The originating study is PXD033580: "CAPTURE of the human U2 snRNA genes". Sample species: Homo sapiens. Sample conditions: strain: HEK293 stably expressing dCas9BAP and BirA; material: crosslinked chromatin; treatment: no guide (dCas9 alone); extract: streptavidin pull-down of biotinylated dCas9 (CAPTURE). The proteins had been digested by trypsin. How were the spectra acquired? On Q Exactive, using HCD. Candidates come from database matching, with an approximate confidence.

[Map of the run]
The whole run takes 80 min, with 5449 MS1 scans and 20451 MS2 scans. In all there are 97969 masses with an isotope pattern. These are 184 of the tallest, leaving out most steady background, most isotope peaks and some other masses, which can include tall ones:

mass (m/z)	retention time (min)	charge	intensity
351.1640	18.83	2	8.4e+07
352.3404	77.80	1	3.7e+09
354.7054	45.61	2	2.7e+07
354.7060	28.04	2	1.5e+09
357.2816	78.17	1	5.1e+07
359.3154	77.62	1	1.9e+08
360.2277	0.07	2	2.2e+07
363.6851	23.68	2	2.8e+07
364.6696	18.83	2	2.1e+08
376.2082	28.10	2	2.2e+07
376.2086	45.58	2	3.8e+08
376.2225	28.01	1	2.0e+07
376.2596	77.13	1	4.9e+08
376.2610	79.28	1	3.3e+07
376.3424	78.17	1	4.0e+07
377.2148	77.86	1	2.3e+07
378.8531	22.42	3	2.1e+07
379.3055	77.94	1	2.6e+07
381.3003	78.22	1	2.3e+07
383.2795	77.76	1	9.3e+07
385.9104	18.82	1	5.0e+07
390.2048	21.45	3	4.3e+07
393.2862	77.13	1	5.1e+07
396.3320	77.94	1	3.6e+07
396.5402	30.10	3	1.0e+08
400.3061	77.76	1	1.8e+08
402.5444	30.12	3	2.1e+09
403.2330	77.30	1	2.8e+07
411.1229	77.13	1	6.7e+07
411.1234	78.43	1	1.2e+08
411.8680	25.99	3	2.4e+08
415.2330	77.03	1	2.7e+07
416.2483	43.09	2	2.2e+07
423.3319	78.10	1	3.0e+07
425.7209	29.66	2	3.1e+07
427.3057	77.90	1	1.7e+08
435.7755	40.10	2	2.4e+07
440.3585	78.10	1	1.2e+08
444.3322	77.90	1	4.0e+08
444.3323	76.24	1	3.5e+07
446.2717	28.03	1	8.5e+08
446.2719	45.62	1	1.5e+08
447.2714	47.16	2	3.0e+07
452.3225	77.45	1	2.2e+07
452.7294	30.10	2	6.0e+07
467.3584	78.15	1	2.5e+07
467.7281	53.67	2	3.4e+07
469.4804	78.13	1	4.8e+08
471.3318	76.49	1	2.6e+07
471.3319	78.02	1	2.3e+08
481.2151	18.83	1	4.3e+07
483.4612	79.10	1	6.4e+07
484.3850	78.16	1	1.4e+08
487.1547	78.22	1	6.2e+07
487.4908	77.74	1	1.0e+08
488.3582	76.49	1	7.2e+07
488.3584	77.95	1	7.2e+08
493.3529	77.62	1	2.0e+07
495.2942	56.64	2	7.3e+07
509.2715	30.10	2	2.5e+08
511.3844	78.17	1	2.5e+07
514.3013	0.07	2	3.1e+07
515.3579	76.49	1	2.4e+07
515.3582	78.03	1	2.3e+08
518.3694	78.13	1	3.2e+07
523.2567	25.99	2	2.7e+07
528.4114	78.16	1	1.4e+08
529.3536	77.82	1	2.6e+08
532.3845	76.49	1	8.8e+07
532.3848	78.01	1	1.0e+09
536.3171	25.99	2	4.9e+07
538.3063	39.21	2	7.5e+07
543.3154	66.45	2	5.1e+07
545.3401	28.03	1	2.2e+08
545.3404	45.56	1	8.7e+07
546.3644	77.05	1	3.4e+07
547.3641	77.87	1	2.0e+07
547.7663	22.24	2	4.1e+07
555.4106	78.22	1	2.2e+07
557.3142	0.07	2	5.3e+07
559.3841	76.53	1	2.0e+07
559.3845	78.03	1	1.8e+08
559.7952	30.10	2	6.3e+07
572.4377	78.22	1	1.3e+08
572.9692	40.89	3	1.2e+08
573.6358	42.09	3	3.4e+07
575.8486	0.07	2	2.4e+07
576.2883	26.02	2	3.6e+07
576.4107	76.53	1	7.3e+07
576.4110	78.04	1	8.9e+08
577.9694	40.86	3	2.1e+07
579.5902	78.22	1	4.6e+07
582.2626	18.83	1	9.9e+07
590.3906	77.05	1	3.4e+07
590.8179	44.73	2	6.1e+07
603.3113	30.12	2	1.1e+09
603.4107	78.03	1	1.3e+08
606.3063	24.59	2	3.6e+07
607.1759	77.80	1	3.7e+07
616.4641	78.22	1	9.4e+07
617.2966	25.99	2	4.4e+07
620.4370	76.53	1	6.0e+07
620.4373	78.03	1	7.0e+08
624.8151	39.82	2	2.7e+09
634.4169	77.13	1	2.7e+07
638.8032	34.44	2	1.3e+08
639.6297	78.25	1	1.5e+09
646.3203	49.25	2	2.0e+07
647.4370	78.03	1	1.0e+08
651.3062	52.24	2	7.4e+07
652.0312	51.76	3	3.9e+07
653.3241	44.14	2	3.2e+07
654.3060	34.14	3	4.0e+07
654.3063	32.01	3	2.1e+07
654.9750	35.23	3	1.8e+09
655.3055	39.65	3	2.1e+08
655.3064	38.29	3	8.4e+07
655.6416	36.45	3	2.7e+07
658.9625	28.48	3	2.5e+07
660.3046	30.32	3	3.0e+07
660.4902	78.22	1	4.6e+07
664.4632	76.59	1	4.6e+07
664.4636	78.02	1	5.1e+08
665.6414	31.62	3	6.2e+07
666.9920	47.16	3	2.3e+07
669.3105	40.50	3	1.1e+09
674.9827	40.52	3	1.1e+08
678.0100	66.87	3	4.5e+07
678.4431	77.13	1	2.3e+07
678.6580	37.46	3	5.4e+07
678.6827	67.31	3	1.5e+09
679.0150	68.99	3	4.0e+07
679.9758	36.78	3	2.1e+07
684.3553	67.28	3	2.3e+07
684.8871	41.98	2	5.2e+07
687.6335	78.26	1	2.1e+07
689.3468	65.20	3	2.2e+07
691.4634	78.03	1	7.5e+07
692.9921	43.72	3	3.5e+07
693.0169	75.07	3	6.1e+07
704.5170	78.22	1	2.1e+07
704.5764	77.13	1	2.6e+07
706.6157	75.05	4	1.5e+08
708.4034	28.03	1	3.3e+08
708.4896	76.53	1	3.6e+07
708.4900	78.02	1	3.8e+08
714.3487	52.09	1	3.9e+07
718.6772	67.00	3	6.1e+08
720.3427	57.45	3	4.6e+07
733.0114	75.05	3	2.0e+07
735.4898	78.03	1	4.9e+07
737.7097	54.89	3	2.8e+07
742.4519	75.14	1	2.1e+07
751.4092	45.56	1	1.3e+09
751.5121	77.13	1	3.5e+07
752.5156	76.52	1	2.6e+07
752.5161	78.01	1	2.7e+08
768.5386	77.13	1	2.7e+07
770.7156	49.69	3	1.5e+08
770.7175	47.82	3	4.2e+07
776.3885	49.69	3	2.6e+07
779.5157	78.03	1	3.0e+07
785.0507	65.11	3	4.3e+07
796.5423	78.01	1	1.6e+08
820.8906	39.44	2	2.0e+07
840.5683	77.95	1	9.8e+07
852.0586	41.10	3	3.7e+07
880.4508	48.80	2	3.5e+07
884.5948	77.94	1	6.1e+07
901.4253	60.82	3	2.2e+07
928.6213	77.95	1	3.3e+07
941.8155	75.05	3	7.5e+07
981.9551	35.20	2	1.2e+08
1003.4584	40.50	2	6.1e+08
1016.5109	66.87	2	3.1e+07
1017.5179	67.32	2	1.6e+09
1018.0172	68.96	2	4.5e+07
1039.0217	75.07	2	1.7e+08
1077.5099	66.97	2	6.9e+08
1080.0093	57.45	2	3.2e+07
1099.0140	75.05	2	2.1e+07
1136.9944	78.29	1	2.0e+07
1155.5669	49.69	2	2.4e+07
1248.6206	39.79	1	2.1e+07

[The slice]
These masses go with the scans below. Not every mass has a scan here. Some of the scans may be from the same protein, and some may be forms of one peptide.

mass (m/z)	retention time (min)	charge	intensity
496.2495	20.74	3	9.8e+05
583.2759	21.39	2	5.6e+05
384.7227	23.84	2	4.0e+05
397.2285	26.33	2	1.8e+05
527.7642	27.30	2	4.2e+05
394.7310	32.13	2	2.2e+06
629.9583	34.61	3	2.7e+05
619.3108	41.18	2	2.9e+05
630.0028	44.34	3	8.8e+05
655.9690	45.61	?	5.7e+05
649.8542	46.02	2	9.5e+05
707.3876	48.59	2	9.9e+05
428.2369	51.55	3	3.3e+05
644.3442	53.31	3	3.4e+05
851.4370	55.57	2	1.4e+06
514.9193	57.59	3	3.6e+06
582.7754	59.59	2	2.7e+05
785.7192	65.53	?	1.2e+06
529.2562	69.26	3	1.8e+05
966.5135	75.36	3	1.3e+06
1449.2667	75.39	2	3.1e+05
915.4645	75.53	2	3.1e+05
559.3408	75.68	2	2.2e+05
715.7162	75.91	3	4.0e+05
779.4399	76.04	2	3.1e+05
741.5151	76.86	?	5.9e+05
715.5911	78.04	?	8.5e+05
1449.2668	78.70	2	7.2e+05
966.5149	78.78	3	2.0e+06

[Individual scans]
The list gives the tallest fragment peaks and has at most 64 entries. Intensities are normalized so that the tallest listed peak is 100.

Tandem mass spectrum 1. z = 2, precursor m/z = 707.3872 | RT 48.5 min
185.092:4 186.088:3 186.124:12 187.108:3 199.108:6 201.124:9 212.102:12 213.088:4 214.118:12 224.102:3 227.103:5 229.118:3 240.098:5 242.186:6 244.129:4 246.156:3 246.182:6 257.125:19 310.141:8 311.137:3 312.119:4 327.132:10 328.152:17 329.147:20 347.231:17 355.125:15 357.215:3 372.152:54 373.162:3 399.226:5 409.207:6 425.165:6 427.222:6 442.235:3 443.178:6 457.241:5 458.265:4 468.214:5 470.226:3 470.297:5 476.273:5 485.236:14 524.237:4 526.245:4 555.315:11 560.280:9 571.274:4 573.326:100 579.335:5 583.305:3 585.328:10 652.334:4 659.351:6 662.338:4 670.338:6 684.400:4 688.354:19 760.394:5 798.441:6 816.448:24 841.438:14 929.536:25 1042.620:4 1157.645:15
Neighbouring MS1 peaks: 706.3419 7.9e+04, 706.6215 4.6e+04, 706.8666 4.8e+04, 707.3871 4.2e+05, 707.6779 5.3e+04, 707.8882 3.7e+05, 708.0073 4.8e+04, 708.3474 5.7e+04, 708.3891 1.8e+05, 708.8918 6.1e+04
Putative peptide: [Carbamyl]-NVDILKDPETVK
Estimated probability: 75%
Annotated peaks: internal DP-CO 185.09 | internal PE-CO 199.11 | internal TV 201.12 | internal DP 213.09 | internal PE 227.10 | internal DI 229.12 | b2-NH3+ 240.10 | internal LK 242.19 | internal KD 244.13 | y2+ 246.18 | b2+ 257.13 | internal PET-H2O 310.14 | internal PET 328.15 | y3+ 347.23 | b3-NH3+ 355.13 | internal LKD 357.22 | b3+ 372.15 | internal PETV 427.22 | internal DPET 443.18 | a4+ 457.24 | y4-H2O+ 458.27 | b4-NH3+ 468.21 | internal KDPE 470.23 | internal DILK 470.30 | y4+ 476.27 | b4+ 485.24 | y5-H2O+ 555.32 | y5+ 573.33 | y6-H2O+ 670.34 | y6+ 688.35 | y7-H2O+ 798.44 | y7+ 816.45 | b7+ 841.44 | y8+ 929.54 | y9+ 1042.62 | y10+ 1157.65

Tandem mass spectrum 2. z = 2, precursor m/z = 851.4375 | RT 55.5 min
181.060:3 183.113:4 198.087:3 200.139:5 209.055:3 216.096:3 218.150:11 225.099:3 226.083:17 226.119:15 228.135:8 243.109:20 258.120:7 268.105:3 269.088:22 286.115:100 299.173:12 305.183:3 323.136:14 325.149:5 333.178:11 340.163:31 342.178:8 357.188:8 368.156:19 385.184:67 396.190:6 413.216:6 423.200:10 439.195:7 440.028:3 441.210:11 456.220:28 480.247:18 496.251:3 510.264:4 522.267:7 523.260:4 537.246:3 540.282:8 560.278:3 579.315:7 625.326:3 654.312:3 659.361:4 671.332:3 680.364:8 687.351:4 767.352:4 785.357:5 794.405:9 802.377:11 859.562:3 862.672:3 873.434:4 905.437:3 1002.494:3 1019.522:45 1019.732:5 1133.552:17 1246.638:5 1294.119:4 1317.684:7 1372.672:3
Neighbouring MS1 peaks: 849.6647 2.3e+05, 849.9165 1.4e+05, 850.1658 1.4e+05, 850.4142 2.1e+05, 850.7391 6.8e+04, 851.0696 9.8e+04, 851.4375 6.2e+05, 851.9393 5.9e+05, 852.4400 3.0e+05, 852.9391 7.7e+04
Putative peptide: [Carbamyl]-NQVALNPQNTVFDAK
Estimated probability: 85%
Annotated peaks: internal NT-H2O 198.09 | y2-H2O+ 200.14 | internal NT 216.10 | y2+ 218.15 | internal PQ 226.12 | internal QV 228.14 | internal QN 243.11 | a2+ 258.12 | b2-H2O+ 268.11 | b2-NH3+ 269.09 | b2+ 286.12 | internal QVA 299.17 | y3+ 333.18 | internal NPQ 340.16 | a3+ 357.19 | b3-NH3+ 368.16 | b3+ 385.18 | b4-NH3+ 439.20 | internal PQNT 441.21 | b4+ 456.22 | y4+ 480.25 | y9++ 510.26 | internal PQNTV 540.28 | y5+ 579.32 | y6+ 680.36 | internal PQNTVF 687.35 | y7+ 794.41 | y8-NH3+ 905.44 | y9-NH3+ 1002.49 | y9+ 1019.52 | y10+ 1133.55 | y11+ 1246.64 | y12+ 1317.68

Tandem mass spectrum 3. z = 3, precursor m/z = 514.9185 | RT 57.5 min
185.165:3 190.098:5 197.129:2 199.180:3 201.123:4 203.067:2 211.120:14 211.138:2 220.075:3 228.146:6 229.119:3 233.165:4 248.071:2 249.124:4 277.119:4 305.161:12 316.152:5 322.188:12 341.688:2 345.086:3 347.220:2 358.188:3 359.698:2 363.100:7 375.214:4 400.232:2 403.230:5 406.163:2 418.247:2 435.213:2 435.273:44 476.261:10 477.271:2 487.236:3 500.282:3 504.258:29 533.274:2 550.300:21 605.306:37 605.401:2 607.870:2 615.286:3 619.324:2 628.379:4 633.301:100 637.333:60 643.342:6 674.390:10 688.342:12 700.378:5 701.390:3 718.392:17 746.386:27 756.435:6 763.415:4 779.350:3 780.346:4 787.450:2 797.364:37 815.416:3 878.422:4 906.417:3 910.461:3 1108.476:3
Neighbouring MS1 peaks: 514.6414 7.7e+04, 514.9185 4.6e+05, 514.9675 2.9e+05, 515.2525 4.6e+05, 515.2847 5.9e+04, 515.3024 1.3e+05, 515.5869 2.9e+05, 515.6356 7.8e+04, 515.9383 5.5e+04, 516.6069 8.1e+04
Putative peptide: ARFEELC[Carbamidomethyl]SDLFR
Estimated probability: 99%
Annotated peaks: internal DL-CO 201.12 | internal SD 203.07 | b2-NH3+ 211.12 | internal C[Carbamidomethyl]S-CO 220.08 | b2+ 228.15 | internal DL 229.12 | internal C[Carbamidomethyl]S 248.07 | internal FE-CO 249.12 | internal FE 277.12 | y2-NH3+ 305.16 | internal SDL 316.15 | y2+ 322.19 | internal C[Carbamidomethyl]SD-H2O 345.09 | a3+ 347.22 | b3-NH3+ 358.19 | internal C[Carbamidomethyl]SD 363.10 | b3+ 375.21 | internal FEE 406.16 | y3-NH3+ 418.25 | y3+ 435.27 | a4+ 476.26 | b4-NH3+ 487.24 | b4+ 504.26 | y4-NH3+ 533.27 | y4+ 550.30 | a5+ 605.31 | b5-H2O+ 615.29 | y5-H2O+ 619.32 | b5+ 633.30 | y5+ 637.33 | a6+ 718.39 | b6+ 746.39 | y6-H2O+ 779.35 | y6+ 797.36 | a7+ 878.42 | b7+ 906.42 | b9+ 1108.48

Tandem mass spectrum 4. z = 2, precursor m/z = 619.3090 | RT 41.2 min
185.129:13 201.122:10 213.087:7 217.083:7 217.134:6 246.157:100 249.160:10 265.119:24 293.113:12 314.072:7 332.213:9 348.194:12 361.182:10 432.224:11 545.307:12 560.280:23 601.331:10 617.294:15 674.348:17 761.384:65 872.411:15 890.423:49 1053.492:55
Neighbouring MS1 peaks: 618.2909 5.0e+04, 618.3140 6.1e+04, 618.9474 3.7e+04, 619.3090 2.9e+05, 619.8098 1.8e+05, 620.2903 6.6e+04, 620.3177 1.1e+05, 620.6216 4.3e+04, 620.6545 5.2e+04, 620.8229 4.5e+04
Putative peptide: ALYESELADAR
Estimated probability: 99%
Annotated peaks: b2+ 185.13 | internal ES 217.08 | y2+ 246.16 | internal YE-CO 265.12 | internal YE 293.11 | b3+ 348.19 | y3+ 361.18 | y4+ 432.22 | y5+ 545.31 | y6+ 674.35 | y7+ 761.38 | y8-H2O+ 872.41 | y8+ 890.42 | y9+ 1053.49

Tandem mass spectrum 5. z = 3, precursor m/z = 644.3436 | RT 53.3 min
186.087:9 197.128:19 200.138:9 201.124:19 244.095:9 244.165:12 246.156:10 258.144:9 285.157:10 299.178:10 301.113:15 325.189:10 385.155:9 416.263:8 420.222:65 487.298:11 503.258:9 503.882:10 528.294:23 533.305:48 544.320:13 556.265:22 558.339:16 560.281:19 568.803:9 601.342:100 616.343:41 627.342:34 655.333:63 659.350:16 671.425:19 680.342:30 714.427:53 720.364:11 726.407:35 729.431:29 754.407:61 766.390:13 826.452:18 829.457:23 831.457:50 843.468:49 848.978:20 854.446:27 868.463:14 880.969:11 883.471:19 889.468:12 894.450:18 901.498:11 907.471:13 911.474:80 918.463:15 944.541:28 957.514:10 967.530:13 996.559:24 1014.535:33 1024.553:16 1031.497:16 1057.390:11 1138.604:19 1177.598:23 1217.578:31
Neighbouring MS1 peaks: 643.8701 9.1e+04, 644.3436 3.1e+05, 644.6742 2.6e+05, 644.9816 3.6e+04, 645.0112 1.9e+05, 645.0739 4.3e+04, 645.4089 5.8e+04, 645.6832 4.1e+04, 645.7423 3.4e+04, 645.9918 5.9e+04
Putative peptide: [Carbamyl]-VRPC[Carbamidomethyl]VVYGGADIGQQIR
Estimated probability: 80%
Annotated peaks: internal GGA 186.09 | internal GAD 244.10 | b2+ 299.18 | internal GGAD 301.11 | y3+ 416.26 | y4+ 544.32 | b4+ 556.27 | y5+ 601.34 | a5+ 627.34 | b5+ 655.33 | y6+ 714.43 | a6+ 726.41 | b6+ 754.41 | y7+ 829.46 | y8-NH3+ 883.47 | y9+ 957.51 | y10+ 1014.54 | b9+ 1031.50 | y11+ 1177.60 | b11+ 1217.58

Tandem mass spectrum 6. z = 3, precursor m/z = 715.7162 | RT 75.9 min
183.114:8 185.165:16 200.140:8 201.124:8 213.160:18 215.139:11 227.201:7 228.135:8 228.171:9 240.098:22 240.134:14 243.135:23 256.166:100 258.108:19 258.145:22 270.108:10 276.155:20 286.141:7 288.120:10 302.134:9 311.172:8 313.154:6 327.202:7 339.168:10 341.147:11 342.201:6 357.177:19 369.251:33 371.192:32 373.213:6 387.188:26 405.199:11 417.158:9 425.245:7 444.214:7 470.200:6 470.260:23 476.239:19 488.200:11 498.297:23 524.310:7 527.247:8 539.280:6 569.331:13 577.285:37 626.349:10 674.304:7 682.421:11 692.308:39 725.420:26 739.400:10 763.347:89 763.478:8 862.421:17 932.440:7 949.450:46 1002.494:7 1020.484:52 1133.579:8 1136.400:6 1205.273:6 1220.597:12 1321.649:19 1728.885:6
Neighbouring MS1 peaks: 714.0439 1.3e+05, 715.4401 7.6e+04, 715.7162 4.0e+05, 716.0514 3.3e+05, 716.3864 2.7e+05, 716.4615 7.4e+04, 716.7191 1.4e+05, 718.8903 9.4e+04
Putative peptide: [Carbamyl]-LVLEQVVTSIASVADTAEEK
Estimated probability: 85%
Annotated peaks: internal VT-H2O 183.11 | internal VL-CO 185.17 | internal QV-CO 200.14 | internal VT 201.12 | internal VL 213.16 | internal LE-CO 215.14 | internal QV 228.14 | a2+ 228.17 | internal EQ-H2O 240.10 | internal LE 243.14 | b2+ 256.17 | internal EQ 258.11 | y2-H2O+ 258.15 | internal ADT-H2O 270.11 | y2+ 276.16 | internal VAD 286.14 | internal ADT 288.12 | internal TAE 302.13 | internal QVV 327.20 | internal EQV-H2O 339.17 | internal VLE 342.20 | internal EQV 357.18 | b3+ 369.25 | internal LEQ 371.19 | y3-H2O+ 387.19 | y3+ 405.20 | internal VLEQ 470.26 | y4+ 476.24 | b4+ 498.30 | y5+ 577.29 | b5+ 626.35 | y6-H2O+ 674.30 | y6+ 692.31 | b6+ 725.42 | y7+ 763.35 | y8+ 862.42 | y9+ 949.45 | y10+ 1020.48 | y11+ 1133.58 | y12+ 1220.60 | y13+ 1321.65

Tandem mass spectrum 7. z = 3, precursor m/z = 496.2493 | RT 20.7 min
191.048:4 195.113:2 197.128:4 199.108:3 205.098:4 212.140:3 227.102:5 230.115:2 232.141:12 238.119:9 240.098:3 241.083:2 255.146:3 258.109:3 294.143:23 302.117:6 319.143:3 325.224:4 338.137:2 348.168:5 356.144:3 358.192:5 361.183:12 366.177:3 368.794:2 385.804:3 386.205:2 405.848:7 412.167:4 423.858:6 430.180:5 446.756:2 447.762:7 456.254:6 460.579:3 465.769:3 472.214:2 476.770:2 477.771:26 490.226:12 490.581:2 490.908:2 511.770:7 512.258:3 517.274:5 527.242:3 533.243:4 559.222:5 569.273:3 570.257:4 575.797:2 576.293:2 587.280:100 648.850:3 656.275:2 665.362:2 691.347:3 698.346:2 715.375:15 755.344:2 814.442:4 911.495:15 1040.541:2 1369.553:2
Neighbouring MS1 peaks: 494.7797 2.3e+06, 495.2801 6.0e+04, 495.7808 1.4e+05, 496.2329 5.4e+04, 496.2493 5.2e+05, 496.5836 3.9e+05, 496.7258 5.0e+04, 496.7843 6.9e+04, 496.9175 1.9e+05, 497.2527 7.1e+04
Putative peptide: [Carbamyl]-M[Oxidation]KQEPVKPEEGR
Estimated probability: 90%
Annotated peaks: b1+ 191.05 | internal PV 197.13 | internal EP-CO 199.11 | internal EP 227.10 | internal QE-CO 230.12 | y2+ 232.14 | internal QE-H2O 240.10 | b2-CH4SO+ 255.15 | internal QE 258.11 | y5++ 294.14 | b2-NH3+ 302.12 | b2+ 319.14 | internal PVK 325.22 | internal PEE-H2O 338.14 | internal PEE 356.14 | y6++ 358.19 | y3+ 361.18 | internal KQE 386.21 | b3-NH3+ 430.18 | y8++ 456.25 | y4-H2O+ 472.21 | y4+ 490.23 | y9-H2O++ 511.77 | y9-NH3++ 512.26 | b4-NH3+ 559.22 | y5-H2O+ 569.27 | y5-NH3+ 570.26 | y10-H2O++ 575.80 | y10-NH3++ 576.29 | y5+ 587.28 | y11++ 648.85 | b5-NH3+ 656.28 | y6-NH3+ 698.35 | y6+ 715.38 | b6-NH3+ 755.34 | y7+ 814.44 | y8+ 911.50 | y9+ 1040.54

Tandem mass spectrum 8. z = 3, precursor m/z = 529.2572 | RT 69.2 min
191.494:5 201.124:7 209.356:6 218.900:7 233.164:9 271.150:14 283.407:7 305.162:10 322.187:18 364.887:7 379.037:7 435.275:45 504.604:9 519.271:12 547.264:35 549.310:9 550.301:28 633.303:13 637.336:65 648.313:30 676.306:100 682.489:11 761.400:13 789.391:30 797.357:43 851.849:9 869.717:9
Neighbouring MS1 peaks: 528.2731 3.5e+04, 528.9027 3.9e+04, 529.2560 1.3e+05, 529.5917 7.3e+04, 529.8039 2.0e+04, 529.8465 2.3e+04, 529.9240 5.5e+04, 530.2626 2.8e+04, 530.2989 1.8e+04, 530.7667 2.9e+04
Compared with scan 3, this peptide measures about 43.02 Da heavier. The peaks in common include that scan's y2+, y3+, y4+, y5+ and y6+. Shifted by that mass: that scan's b4+ to 547.26, b5+ to 676.31, b6+ to 789.39.
Putative peptide: [Carbamyl]-ARFEELC[Carbamidomethyl]SDLFR
Estimated probability: 85%
Annotated peaks: b2+ 271.15 | y2-NH3+ 305.16 | y2+ 322.19 | y3+ 435.28 | a4+ 519.27 | b4+ 547.26 | y4+ 550.30 | y5+ 637.34 | a5+ 648.31 | b5+ 676.31 | a6+ 761.40 | b6+ 789.39 | y6+ 797.36

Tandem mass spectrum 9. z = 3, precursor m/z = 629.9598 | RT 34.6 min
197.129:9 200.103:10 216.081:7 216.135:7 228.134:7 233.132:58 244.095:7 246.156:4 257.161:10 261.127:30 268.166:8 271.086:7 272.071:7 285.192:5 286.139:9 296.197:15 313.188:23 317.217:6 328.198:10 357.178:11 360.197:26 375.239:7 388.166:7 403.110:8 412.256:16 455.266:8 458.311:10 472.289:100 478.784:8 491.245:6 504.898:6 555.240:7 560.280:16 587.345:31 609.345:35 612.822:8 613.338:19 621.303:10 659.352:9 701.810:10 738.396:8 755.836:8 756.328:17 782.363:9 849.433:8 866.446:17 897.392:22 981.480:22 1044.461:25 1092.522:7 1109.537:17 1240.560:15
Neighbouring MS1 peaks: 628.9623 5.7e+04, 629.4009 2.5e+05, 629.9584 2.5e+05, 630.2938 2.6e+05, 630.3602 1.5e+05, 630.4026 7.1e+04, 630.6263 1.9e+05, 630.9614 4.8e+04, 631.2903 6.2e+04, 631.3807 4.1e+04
Putative peptide: M[Oxidation]LVQC[Carbamidomethyl]MQDQEHPSIR
Estimated probability: 99%
Annotated peaks: b2-CH4SO+ 197.13 | y4-NH3++ 228.13 | a2+ 233.13 | internal QD 244.10 | b2+ 261.13 | b3-CH4SO+ 296.20 | b3+ 360.20 | y3+ 375.24 | internal VQC[Carbamidomethyl] 388.17 | y4-NH3+ 455.27 | y4+ 472.29 | y8++ 491.25 | y5+ 609.35 | y6+ 738.40 | y12-H2O++ 755.84 | y12-NH3++ 756.33 | y7-NH3+ 849.43 | y7+ 866.45 | y8+ 981.48 | y9-NH3+ 1092.52 | y9+ 1109.54 | y10+ 1240.56

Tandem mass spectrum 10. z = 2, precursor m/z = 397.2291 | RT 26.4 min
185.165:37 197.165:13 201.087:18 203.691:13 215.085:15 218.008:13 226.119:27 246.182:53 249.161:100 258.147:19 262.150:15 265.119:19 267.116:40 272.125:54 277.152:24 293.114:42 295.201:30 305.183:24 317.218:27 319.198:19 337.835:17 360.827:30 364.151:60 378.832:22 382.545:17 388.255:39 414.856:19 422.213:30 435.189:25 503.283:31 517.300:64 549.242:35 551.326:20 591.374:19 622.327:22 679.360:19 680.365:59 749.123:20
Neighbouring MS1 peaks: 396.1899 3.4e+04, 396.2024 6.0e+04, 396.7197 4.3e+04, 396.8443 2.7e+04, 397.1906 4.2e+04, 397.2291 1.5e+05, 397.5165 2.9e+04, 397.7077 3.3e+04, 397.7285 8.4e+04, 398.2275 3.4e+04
Putative peptide: LYEAAVK
Estimated probability: 99%
Annotated peaks: y2+ 246.18 | a2+ 249.16 | internal EAA 272.13 | b2+ 277.15 | y3+ 317.22 | internal YEA 364.15 | y4+ 388.26 | internal YEAA 435.19 | y5+ 517.30 | y6+ 680.37

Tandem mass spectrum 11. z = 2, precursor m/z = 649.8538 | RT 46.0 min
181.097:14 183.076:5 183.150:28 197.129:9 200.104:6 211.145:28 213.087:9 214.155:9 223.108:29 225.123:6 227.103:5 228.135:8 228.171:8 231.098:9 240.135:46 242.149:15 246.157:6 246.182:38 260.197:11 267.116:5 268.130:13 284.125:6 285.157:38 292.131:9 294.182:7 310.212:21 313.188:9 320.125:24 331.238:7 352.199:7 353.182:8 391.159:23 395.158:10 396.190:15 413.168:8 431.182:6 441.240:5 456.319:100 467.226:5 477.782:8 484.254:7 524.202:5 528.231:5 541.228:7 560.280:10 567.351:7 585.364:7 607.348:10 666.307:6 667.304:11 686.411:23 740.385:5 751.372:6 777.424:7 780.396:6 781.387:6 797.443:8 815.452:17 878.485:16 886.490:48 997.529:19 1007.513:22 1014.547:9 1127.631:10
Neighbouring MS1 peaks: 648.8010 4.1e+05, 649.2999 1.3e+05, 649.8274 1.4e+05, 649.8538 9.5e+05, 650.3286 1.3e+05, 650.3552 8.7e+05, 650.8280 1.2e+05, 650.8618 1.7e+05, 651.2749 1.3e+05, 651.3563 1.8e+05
Putative peptide: NIGNGNLC[Carbamidomethyl]PVLK
Estimated probability: 85%
Annotated peaks: b2+ 228.14 | y2+ 260.20 | b3-NH3+ 268.13 | b3+ 285.16 | internal PVL 310.21 | y4+ 456.32 | y9+ 1014.55

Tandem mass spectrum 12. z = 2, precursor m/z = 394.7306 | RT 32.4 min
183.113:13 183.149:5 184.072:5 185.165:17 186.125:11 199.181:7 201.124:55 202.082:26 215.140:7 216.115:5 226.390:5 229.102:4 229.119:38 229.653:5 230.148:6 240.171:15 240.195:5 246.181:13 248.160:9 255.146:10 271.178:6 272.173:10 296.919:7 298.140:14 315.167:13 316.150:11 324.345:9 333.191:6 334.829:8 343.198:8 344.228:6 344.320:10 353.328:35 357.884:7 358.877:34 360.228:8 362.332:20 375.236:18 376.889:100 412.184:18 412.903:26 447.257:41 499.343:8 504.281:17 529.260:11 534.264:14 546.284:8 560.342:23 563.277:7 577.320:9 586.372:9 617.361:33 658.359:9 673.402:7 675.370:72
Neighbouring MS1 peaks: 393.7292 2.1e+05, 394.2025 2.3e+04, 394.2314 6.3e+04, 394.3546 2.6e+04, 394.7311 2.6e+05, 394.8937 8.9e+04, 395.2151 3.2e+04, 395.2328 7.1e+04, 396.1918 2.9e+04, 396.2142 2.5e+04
Putative peptide: LDISNVK
Estimated probability: 70%
Runners-up: IDISNVK 30%
Mass alone cannot separate the I and L versions.
Annotated peaks (top candidate): a2+ 201.12 | b2+ 229.12 | y2+ 246.18 | internal DIS-H2O 298.14 | internal ISN 315.17 | internal DIS 316.15 | y3-NH3+ 343.20 | y3+ 360.23 | y4+ 447.26 | y5+ 560.34 | y6+ 675.37

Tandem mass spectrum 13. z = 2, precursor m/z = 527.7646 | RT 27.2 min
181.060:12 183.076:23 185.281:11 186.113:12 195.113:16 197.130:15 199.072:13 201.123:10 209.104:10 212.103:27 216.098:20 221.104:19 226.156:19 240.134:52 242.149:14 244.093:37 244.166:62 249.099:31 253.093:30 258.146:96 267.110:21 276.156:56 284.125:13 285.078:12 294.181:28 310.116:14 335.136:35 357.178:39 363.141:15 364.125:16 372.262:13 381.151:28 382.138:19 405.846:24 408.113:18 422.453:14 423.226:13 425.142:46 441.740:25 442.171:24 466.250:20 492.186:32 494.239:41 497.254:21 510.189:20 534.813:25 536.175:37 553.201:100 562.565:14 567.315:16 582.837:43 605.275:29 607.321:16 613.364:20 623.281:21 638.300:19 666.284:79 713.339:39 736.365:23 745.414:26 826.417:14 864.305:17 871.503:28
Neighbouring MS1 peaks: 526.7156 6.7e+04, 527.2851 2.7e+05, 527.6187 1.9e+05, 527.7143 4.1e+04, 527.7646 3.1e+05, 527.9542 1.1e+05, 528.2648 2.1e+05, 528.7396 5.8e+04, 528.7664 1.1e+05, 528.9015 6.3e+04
Putative peptide: [Carbamyl]-EHDQLIEK
Estimated probability: 60%
Annotated peaks: y2-H2O+ 258.15 | y2+ 276.16 | b2+ 310.12 | internal DQL 357.18 | internal HDQ 381.15 | b3+ 425.14 | y7++ 441.74 | internal HDQL 494.24 | b4-NH3+ 536.18 | b4+ 553.20 | y5-NH3+ 613.36 | b5+ 666.28 | y6+ 745.41

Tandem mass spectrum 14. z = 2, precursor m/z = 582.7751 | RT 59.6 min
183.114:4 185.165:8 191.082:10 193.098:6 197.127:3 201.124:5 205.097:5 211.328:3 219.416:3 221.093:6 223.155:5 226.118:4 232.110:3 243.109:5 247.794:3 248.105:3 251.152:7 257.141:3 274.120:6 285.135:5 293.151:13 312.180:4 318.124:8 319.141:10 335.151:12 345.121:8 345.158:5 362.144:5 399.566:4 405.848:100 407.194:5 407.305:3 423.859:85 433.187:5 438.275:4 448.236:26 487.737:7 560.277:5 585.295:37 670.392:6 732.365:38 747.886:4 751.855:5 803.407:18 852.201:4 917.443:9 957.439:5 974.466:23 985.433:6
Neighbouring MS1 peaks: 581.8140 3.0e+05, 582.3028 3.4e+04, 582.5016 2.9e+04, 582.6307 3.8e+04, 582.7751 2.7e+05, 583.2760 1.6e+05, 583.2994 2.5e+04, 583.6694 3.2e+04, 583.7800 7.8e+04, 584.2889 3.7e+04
Putative peptide: [Carbamyl]-FGNAFHLC[Carbamidomethyl]R
Estimated probability: 85%
Annotated peaks: b1+ 191.08 | internal HL-CO 223.16 | internal GNA 243.11 | b2+ 248.11 | internal HL 251.15 | internal FH-CO 257.14 | internal FH 285.14 | y4++ 293.15 | y2-NH3+ 318.12 | y2+ 335.15 | b3-NH3+ 345.12 | b3+ 362.14 | b7-NH3++ 407.19 | b4+ 433.19 | y3+ 448.24 | y8++ 487.74 | y4+ 585.30 | y5+ 732.37 | y6+ 803.41 | y7+ 917.44 | y8-NH3+ 957.44 | y8+ 974.47

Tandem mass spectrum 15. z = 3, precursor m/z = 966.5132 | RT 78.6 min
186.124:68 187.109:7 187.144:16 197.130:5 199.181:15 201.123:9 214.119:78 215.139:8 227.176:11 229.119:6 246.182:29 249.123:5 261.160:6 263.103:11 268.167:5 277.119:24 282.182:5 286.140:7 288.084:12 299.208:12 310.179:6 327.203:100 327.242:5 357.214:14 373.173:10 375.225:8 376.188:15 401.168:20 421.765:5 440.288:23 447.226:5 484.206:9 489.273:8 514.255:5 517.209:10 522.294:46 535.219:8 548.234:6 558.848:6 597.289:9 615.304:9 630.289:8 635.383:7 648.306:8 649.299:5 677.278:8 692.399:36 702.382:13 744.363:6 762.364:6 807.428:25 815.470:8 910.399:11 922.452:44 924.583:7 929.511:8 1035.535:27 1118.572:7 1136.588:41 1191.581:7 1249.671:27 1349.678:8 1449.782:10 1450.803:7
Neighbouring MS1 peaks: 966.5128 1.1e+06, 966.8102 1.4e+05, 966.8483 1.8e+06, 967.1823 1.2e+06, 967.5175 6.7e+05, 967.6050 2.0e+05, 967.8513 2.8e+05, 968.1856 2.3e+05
Putative peptide: NVLIFDLGGGTFDVSILTIDDGIFEVK
Estimated probability: 99%
Annotated peaks: a2+ 186.12 | internal VS 187.11 | internal LT-CO 187.14 | internal LT-H2O 197.13 | internal LI-CO 199.18 | internal SI 201.12 | b2+ 214.12 | internal LT 215.14 | internal LI 227.18 | internal DL 229.12 | y2+ 246.18 | internal TF 249.12 | internal IF 261.16 | internal FD 263.10 | internal FE 277.12 | internal DLG 286.14 | internal DDG 288.08 | a3+ 299.21 | b3-NH3+ 310.18 | b3+ 327.20 | y3-H2O+ 357.21 | y3+ 375.23 | internal IFD 376.19 | internal IDDG 401.17 | b4+ 440.29 | internal GIFE 447.23 | internal LIFD 489.27 | y4+ 522.29 | y5+ 635.38 | y6+ 692.40 | b6+ 702.38 | y7+ 807.43 | b7+ 815.47 | y8+ 922.45 | b9+ 929.51 | y9+ 1035.54 | y10-H2O+ 1118.57 | y10+ 1136.59 | y11+ 1249.67 | b13+ 1349.68 | y13+ 1449.78

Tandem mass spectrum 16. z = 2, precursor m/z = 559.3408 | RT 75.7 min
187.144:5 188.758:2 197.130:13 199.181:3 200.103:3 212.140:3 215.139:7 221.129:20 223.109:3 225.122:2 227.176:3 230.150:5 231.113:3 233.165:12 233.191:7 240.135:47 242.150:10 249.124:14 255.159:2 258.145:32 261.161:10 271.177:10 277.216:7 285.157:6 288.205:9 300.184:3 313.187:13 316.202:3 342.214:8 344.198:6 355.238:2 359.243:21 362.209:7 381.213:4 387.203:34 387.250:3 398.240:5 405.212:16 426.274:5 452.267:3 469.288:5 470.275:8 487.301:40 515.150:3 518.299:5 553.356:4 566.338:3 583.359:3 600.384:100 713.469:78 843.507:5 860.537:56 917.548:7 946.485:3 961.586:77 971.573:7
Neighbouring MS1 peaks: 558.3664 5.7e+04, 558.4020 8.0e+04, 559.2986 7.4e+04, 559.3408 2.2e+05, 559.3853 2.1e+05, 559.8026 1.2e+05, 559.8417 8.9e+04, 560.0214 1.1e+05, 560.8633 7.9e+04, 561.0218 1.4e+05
Putative peptide: [Carbamyl]-ITFLLQAIR
Estimated probability: 90%
Annotated peaks: internal LL-CO 199.18 | internal QA 200.10 | internal TF-CO 221.13 | internal LL 227.18 | a2+ 230.15 | internal TF-H2O 231.11 | internal FL-CO 233.17 | b2-H2O+ 240.14 | internal LQ 242.15 | internal TF 249.12 | b2+ 258.15 | internal FL 261.16 | y2-NH3+ 271.18 | y2+ 288.21 | internal LQA 313.19 | y3-NH3+ 342.21 | internal TFL-H2O 344.20 | internal LLQ 355.24 | y3+ 359.24 | internal TFL 362.21 | b3-H2O+ 387.20 | b3+ 405.21 | internal LLQA 426.27 | y4-H2O+ 469.29 | y4-NH3+ 470.28 | y4+ 487.30 | b4+ 518.30 | y5-NH3+ 583.36 | y5+ 600.38 | y6+ 713.47 | y7-NH3+ 843.51 | y7+ 860.54 | y8+ 961.59

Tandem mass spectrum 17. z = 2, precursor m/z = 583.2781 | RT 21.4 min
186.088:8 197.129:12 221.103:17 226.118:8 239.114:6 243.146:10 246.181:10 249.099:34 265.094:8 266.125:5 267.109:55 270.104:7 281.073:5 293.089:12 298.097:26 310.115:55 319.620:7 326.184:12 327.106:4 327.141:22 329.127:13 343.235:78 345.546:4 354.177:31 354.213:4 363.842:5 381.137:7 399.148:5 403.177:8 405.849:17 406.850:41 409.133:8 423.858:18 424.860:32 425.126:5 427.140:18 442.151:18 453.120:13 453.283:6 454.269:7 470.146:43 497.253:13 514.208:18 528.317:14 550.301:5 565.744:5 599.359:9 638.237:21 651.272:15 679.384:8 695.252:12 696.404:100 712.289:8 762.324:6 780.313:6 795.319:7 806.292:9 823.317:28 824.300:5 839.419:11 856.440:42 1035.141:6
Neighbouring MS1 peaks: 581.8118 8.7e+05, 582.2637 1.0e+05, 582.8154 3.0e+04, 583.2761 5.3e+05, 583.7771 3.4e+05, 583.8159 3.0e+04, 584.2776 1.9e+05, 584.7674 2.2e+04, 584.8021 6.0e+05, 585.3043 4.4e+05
Putative peptide: [Carbamyl]-EHC[Carbamidomethyl]PAGQPVK
Estimated probability: 90%
Annotated peaks: internal GQ 186.09 | internal PV 197.13 | internal QP 226.12 | y2+ 246.18 | internal HC[Carbamidomethyl]-CO 270.10 | internal HC[Carbamidomethyl] 298.10 | b2+ 310.12 | b5++ 319.62 | internal C[Carbamidomethyl]PA 329.13 | y3+ 343.24 | internal PAGQ 354.18 | a3+ 442.15 | y4-H2O+ 453.28 | y4-NH3+ 454.27 | b3+ 470.15 | y9++ 497.25 | y5+ 528.32 | internal PAGQPV 550.30 | y6+ 599.36 | b5+ 638.24 | y7-NH3+ 679.38 | b6+ 695.25 | y7+ 696.40 | a7+ 795.32 | b7-NH3+ 806.29 | b7+ 823.32 | y8-NH3+ 839.42 | y8+ 856.44

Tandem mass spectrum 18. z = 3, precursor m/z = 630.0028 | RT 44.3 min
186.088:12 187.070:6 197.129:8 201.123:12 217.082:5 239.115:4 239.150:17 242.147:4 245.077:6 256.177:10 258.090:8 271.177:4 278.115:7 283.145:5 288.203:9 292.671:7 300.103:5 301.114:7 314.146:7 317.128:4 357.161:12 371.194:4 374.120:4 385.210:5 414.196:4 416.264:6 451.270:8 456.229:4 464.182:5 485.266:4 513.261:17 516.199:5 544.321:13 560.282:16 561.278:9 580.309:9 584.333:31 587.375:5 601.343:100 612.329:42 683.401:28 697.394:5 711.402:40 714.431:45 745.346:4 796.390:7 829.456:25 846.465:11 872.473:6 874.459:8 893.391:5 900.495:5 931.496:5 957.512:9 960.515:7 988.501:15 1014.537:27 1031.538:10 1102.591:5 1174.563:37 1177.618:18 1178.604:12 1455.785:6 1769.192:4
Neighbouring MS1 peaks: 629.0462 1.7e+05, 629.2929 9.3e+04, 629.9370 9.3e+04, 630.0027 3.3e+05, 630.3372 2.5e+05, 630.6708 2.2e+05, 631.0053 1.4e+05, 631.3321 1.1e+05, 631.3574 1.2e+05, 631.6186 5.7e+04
Putative peptide: VRPC[Carbamidomethyl]VVYGGADIGQQIR
Estimated probability: 99%
Annotated peaks: internal GQ 186.09 | internal AD 187.07 | b2-NH3+ 239.15 | b2+ 256.18 | internal PC[Carbamidomethyl] 258.09 | y2-NH3+ 271.18 | internal YGG 278.12 | y2+ 288.20 | internal GGAD 301.11 | internal GQQ 314.15 | internal PC[Carbamidomethyl]V 357.16 | internal DIGQ 414.20 | y3+ 416.26 | internal PC[Carbamidomethyl]VV 456.23 | a4+ 485.27 | b4+ 513.26 | y4+ 544.32 | a5+ 584.33 | y5+ 601.34 | b5+ 612.33 | a6+ 683.40 | y6-NH3+ 697.39 | b6+ 711.40 | y6+ 714.43 | y7+ 829.46 | a7+ 846.47 | b7+ 874.46 | y8+ 900.50 | b8+ 931.50 | y9+ 957.51 | a9+ 960.52 | b9+ 988.50 | y10+ 1014.54 | b11+ 1174.56 | y11+ 1177.62

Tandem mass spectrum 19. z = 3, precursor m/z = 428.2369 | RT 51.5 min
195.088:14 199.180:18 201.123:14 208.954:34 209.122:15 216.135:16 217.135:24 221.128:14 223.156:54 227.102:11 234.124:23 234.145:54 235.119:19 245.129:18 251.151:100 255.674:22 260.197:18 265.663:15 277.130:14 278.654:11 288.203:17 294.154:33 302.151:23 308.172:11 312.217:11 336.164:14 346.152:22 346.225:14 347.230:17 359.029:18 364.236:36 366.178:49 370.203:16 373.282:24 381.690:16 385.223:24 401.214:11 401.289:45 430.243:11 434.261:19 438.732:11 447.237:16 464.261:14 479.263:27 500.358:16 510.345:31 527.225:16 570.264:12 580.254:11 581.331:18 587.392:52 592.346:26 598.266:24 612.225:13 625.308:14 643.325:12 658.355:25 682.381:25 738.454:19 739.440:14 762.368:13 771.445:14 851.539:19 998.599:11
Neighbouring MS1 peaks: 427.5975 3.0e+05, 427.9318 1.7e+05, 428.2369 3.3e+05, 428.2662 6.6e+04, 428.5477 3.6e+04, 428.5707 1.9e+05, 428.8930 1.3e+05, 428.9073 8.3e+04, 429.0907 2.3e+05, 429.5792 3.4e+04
Putative peptide: no reliable match

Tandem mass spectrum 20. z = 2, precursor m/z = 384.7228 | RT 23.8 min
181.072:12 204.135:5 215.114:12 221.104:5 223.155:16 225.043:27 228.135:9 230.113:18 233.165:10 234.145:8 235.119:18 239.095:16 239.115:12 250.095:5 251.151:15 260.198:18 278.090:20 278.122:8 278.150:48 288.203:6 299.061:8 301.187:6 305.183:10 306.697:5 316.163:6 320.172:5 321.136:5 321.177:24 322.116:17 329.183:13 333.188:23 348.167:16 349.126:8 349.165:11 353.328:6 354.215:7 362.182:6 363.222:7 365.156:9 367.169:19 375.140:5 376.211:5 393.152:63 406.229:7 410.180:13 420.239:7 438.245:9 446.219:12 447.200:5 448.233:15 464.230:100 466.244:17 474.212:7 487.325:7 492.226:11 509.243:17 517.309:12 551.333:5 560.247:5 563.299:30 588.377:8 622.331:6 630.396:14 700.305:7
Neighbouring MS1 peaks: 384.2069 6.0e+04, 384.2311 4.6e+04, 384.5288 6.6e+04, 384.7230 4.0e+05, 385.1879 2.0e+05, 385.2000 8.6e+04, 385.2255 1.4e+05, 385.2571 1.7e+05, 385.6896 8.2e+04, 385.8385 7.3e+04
Putative peptide: [Carbamyl]-HTGAVLK
Estimated probability: 40%
Annotated peaks: b1+ 181.07 | y2+ 260.20 | b3-H2O+ 321.14 | precursor-NH3++ 376.21 | b4+ 410.18 | y5+ 487.33 | b5+ 509.24 | y6+ 588.38 | b6+ 622.33

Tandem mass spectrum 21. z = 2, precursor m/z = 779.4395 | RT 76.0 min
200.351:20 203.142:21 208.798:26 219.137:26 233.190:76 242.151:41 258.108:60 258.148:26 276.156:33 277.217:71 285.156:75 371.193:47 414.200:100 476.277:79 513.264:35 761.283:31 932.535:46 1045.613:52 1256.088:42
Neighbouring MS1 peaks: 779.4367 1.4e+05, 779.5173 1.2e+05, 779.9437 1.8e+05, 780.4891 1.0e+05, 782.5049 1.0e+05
Putative peptide: [Carbamyl]-LQEVIETLLSLEK
Estimated probability: 90%
Annotated peaks: internal QE 258.11 | y2-H2O+ 258.15 | y2+ 276.16 | b2+ 285.16 | b3+ 414.20 | y4+ 476.28 | b4+ 513.26 | y8+ 932.54 | y9+ 1045.61

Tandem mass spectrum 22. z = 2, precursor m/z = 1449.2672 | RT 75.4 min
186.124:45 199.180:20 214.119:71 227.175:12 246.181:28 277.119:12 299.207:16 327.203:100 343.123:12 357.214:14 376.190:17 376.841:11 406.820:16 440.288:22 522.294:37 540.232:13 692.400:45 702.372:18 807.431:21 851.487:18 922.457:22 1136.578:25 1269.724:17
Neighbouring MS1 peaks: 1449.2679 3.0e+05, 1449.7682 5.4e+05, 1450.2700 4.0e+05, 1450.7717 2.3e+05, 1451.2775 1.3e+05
The same neutral mass as scan 15, in a different charge state, but 3 min earlier. The peaks in common include that scan's b3+, b4+, y2+, y4+, y6+, y7+, y8+ and y10+.
Putative peptide: NVLIFDLGGGTFDVSILTIDDGIFEVK
Estimated probability: 90%
Annotated peaks: a2+ 186.12 | internal LI-CO 199.18 | b2+ 214.12 | internal LI 227.18 | y2+ 246.18 | internal FE 277.12 | a3+ 299.21 | b3+ 327.20 | y3-H2O+ 357.21 | internal IFD 376.19 | b4+ 440.29 | y4+ 522.29 | y6+ 692.40 | y7+ 807.43 | y8+ 922.46 | y10+ 1136.58

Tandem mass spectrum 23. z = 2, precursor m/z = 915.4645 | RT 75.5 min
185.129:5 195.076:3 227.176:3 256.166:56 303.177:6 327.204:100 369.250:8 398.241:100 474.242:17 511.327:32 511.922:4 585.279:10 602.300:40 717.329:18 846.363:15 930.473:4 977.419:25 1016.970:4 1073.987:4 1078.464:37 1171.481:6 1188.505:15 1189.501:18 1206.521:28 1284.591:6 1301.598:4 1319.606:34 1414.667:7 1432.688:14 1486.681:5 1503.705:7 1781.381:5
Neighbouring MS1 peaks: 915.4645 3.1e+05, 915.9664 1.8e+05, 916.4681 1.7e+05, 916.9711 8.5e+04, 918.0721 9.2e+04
Putative peptide: [Carbamyl]-VIAALLQTMEDQGNQR
Estimated probability: 90%
Annotated peaks: internal IA 185.13 | internal LL 227.18 | b2+ 256.17 | y2+ 303.18 | b3+ 327.20 | internal IAAL 369.25 | b4+ 398.24 | y4+ 474.24 | b5+ 511.33 | y5-NH3+ 585.28 | y5+ 602.30 | y6+ 717.33 | y7+ 846.36 | y8+ 977.42 | y9+ 1078.46 | y10-H2O+ 1188.51 | y10-NH3+ 1189.50 | y10+ 1206.52 | y11-H2O+ 1301.60 | y11+ 1319.61 | y12-H2O+ 1414.67 | y12+ 1432.69 | y13-NH3+ 1486.68

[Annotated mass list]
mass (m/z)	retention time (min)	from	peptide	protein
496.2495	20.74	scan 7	[Carbamyl]-M[Oxidation]KQEPVKPEEGR	RHOA
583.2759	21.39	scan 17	[Carbamyl]-EHC[Carbamidomethyl]PAGQPVK	PRPF8
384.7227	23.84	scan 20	[Carbamyl]-HTGAVLK (only a guess)	RPN1, if the peptide is right
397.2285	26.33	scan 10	LYEAAVK	NAA25
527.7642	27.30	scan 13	[Carbamyl]-EHDQLIEK (uncertain)	XPO1, if the peptide is right
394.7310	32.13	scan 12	LDISNVK (I or L uncertain)	DDX3X (or a close relative)
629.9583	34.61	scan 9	M[Oxidation]LVQC[Carbamidomethyl]MQDQEHPSIR	IPO5
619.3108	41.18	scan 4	ALYESELADAR	LMNB2
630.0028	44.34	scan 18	VRPC[Carbamidomethyl]VVYGGADIGQQIR	DDX3X (or a close relative)
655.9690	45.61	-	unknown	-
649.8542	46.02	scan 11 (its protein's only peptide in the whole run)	NIGNGNLC[Carbamidomethyl]PVLK	HELQ (rests on one peptide)
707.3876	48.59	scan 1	[Carbamyl]-NVDILKDPETVK (uncertain)	XPO1, if the peptide is right
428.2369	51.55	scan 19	unknown	-
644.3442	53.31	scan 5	[Carbamyl]-VRPC[Carbamidomethyl]VVYGGADIGQQIR (uncertain)	DDX3X (or a close relative), if the peptide is right
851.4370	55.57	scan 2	[Carbamyl]-NQVALNPQNTVFDAK	HSPA1A
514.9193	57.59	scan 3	ARFEELC[Carbamidomethyl]SDLFR	HSPA1A (or a close relative)
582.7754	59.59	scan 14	[Carbamyl]-FGNAFHLC[Carbamidomethyl]R	PRPF8
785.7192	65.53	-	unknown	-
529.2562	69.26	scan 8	[Carbamyl]-ARFEELC[Carbamidomethyl]SDLFR	HSPA1A (or a close relative)
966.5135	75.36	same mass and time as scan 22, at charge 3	NVLIFDLGGGTFDVSILTIDDGIFEVK	HSPA1A
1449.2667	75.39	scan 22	NVLIFDLGGGTFDVSILTIDDGIFEVK	HSPA1A
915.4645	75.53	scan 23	[Carbamyl]-VIAALLQTMEDQGNQR	IPO5
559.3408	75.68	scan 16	[Carbamyl]-ITFLLQAIR	IPO5
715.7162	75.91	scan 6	[Carbamyl]-LVLEQVVTSIASVADTAEEK	IPO5
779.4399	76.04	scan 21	[Carbamyl]-LQEVIETLLSLEK	PSMD12
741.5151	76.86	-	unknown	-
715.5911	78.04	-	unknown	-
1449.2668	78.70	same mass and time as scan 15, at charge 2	NVLIFDLGGGTFDVSILTIDDGIFEVK	HSPA1A
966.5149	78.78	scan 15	NVLIFDLGGGTFDVSILTIDDGIFEVK	HSPA1A

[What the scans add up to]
- Scans 2, 3, 8, 15 and 22: 3 peptides of Heat shock 70 kDa protein 1A (HSPA1A, P0DMV8). These scans cover residues 57-71, 194-220 and 300-311 of its 641 residues. 1 of the peptides could also come from a close relative.
- Scans 6, 9, 16 and 23: 4 peptides of Importin-5 (IPO5, O00410). These scans cover residues 42-50, 176-190, 442-457 and 507-526 of its 1097 residues.
- Scans 12 and 18: 2 peptides of ATP-dependent RNA helicase DDX3X (DDX3X, O00571). These scans cover residues 295-311 and 505-511 of its 662 residues. Each could also come from a close relative. Scan 5 may belong here too.
- Scans 14 and 17: 2 peptides of Pre-mRNA-processing-splicing factor 8 (PRPF8, Q6P2Q9). These scans cover residues 433-442 and 540-548 of its 2335 residues.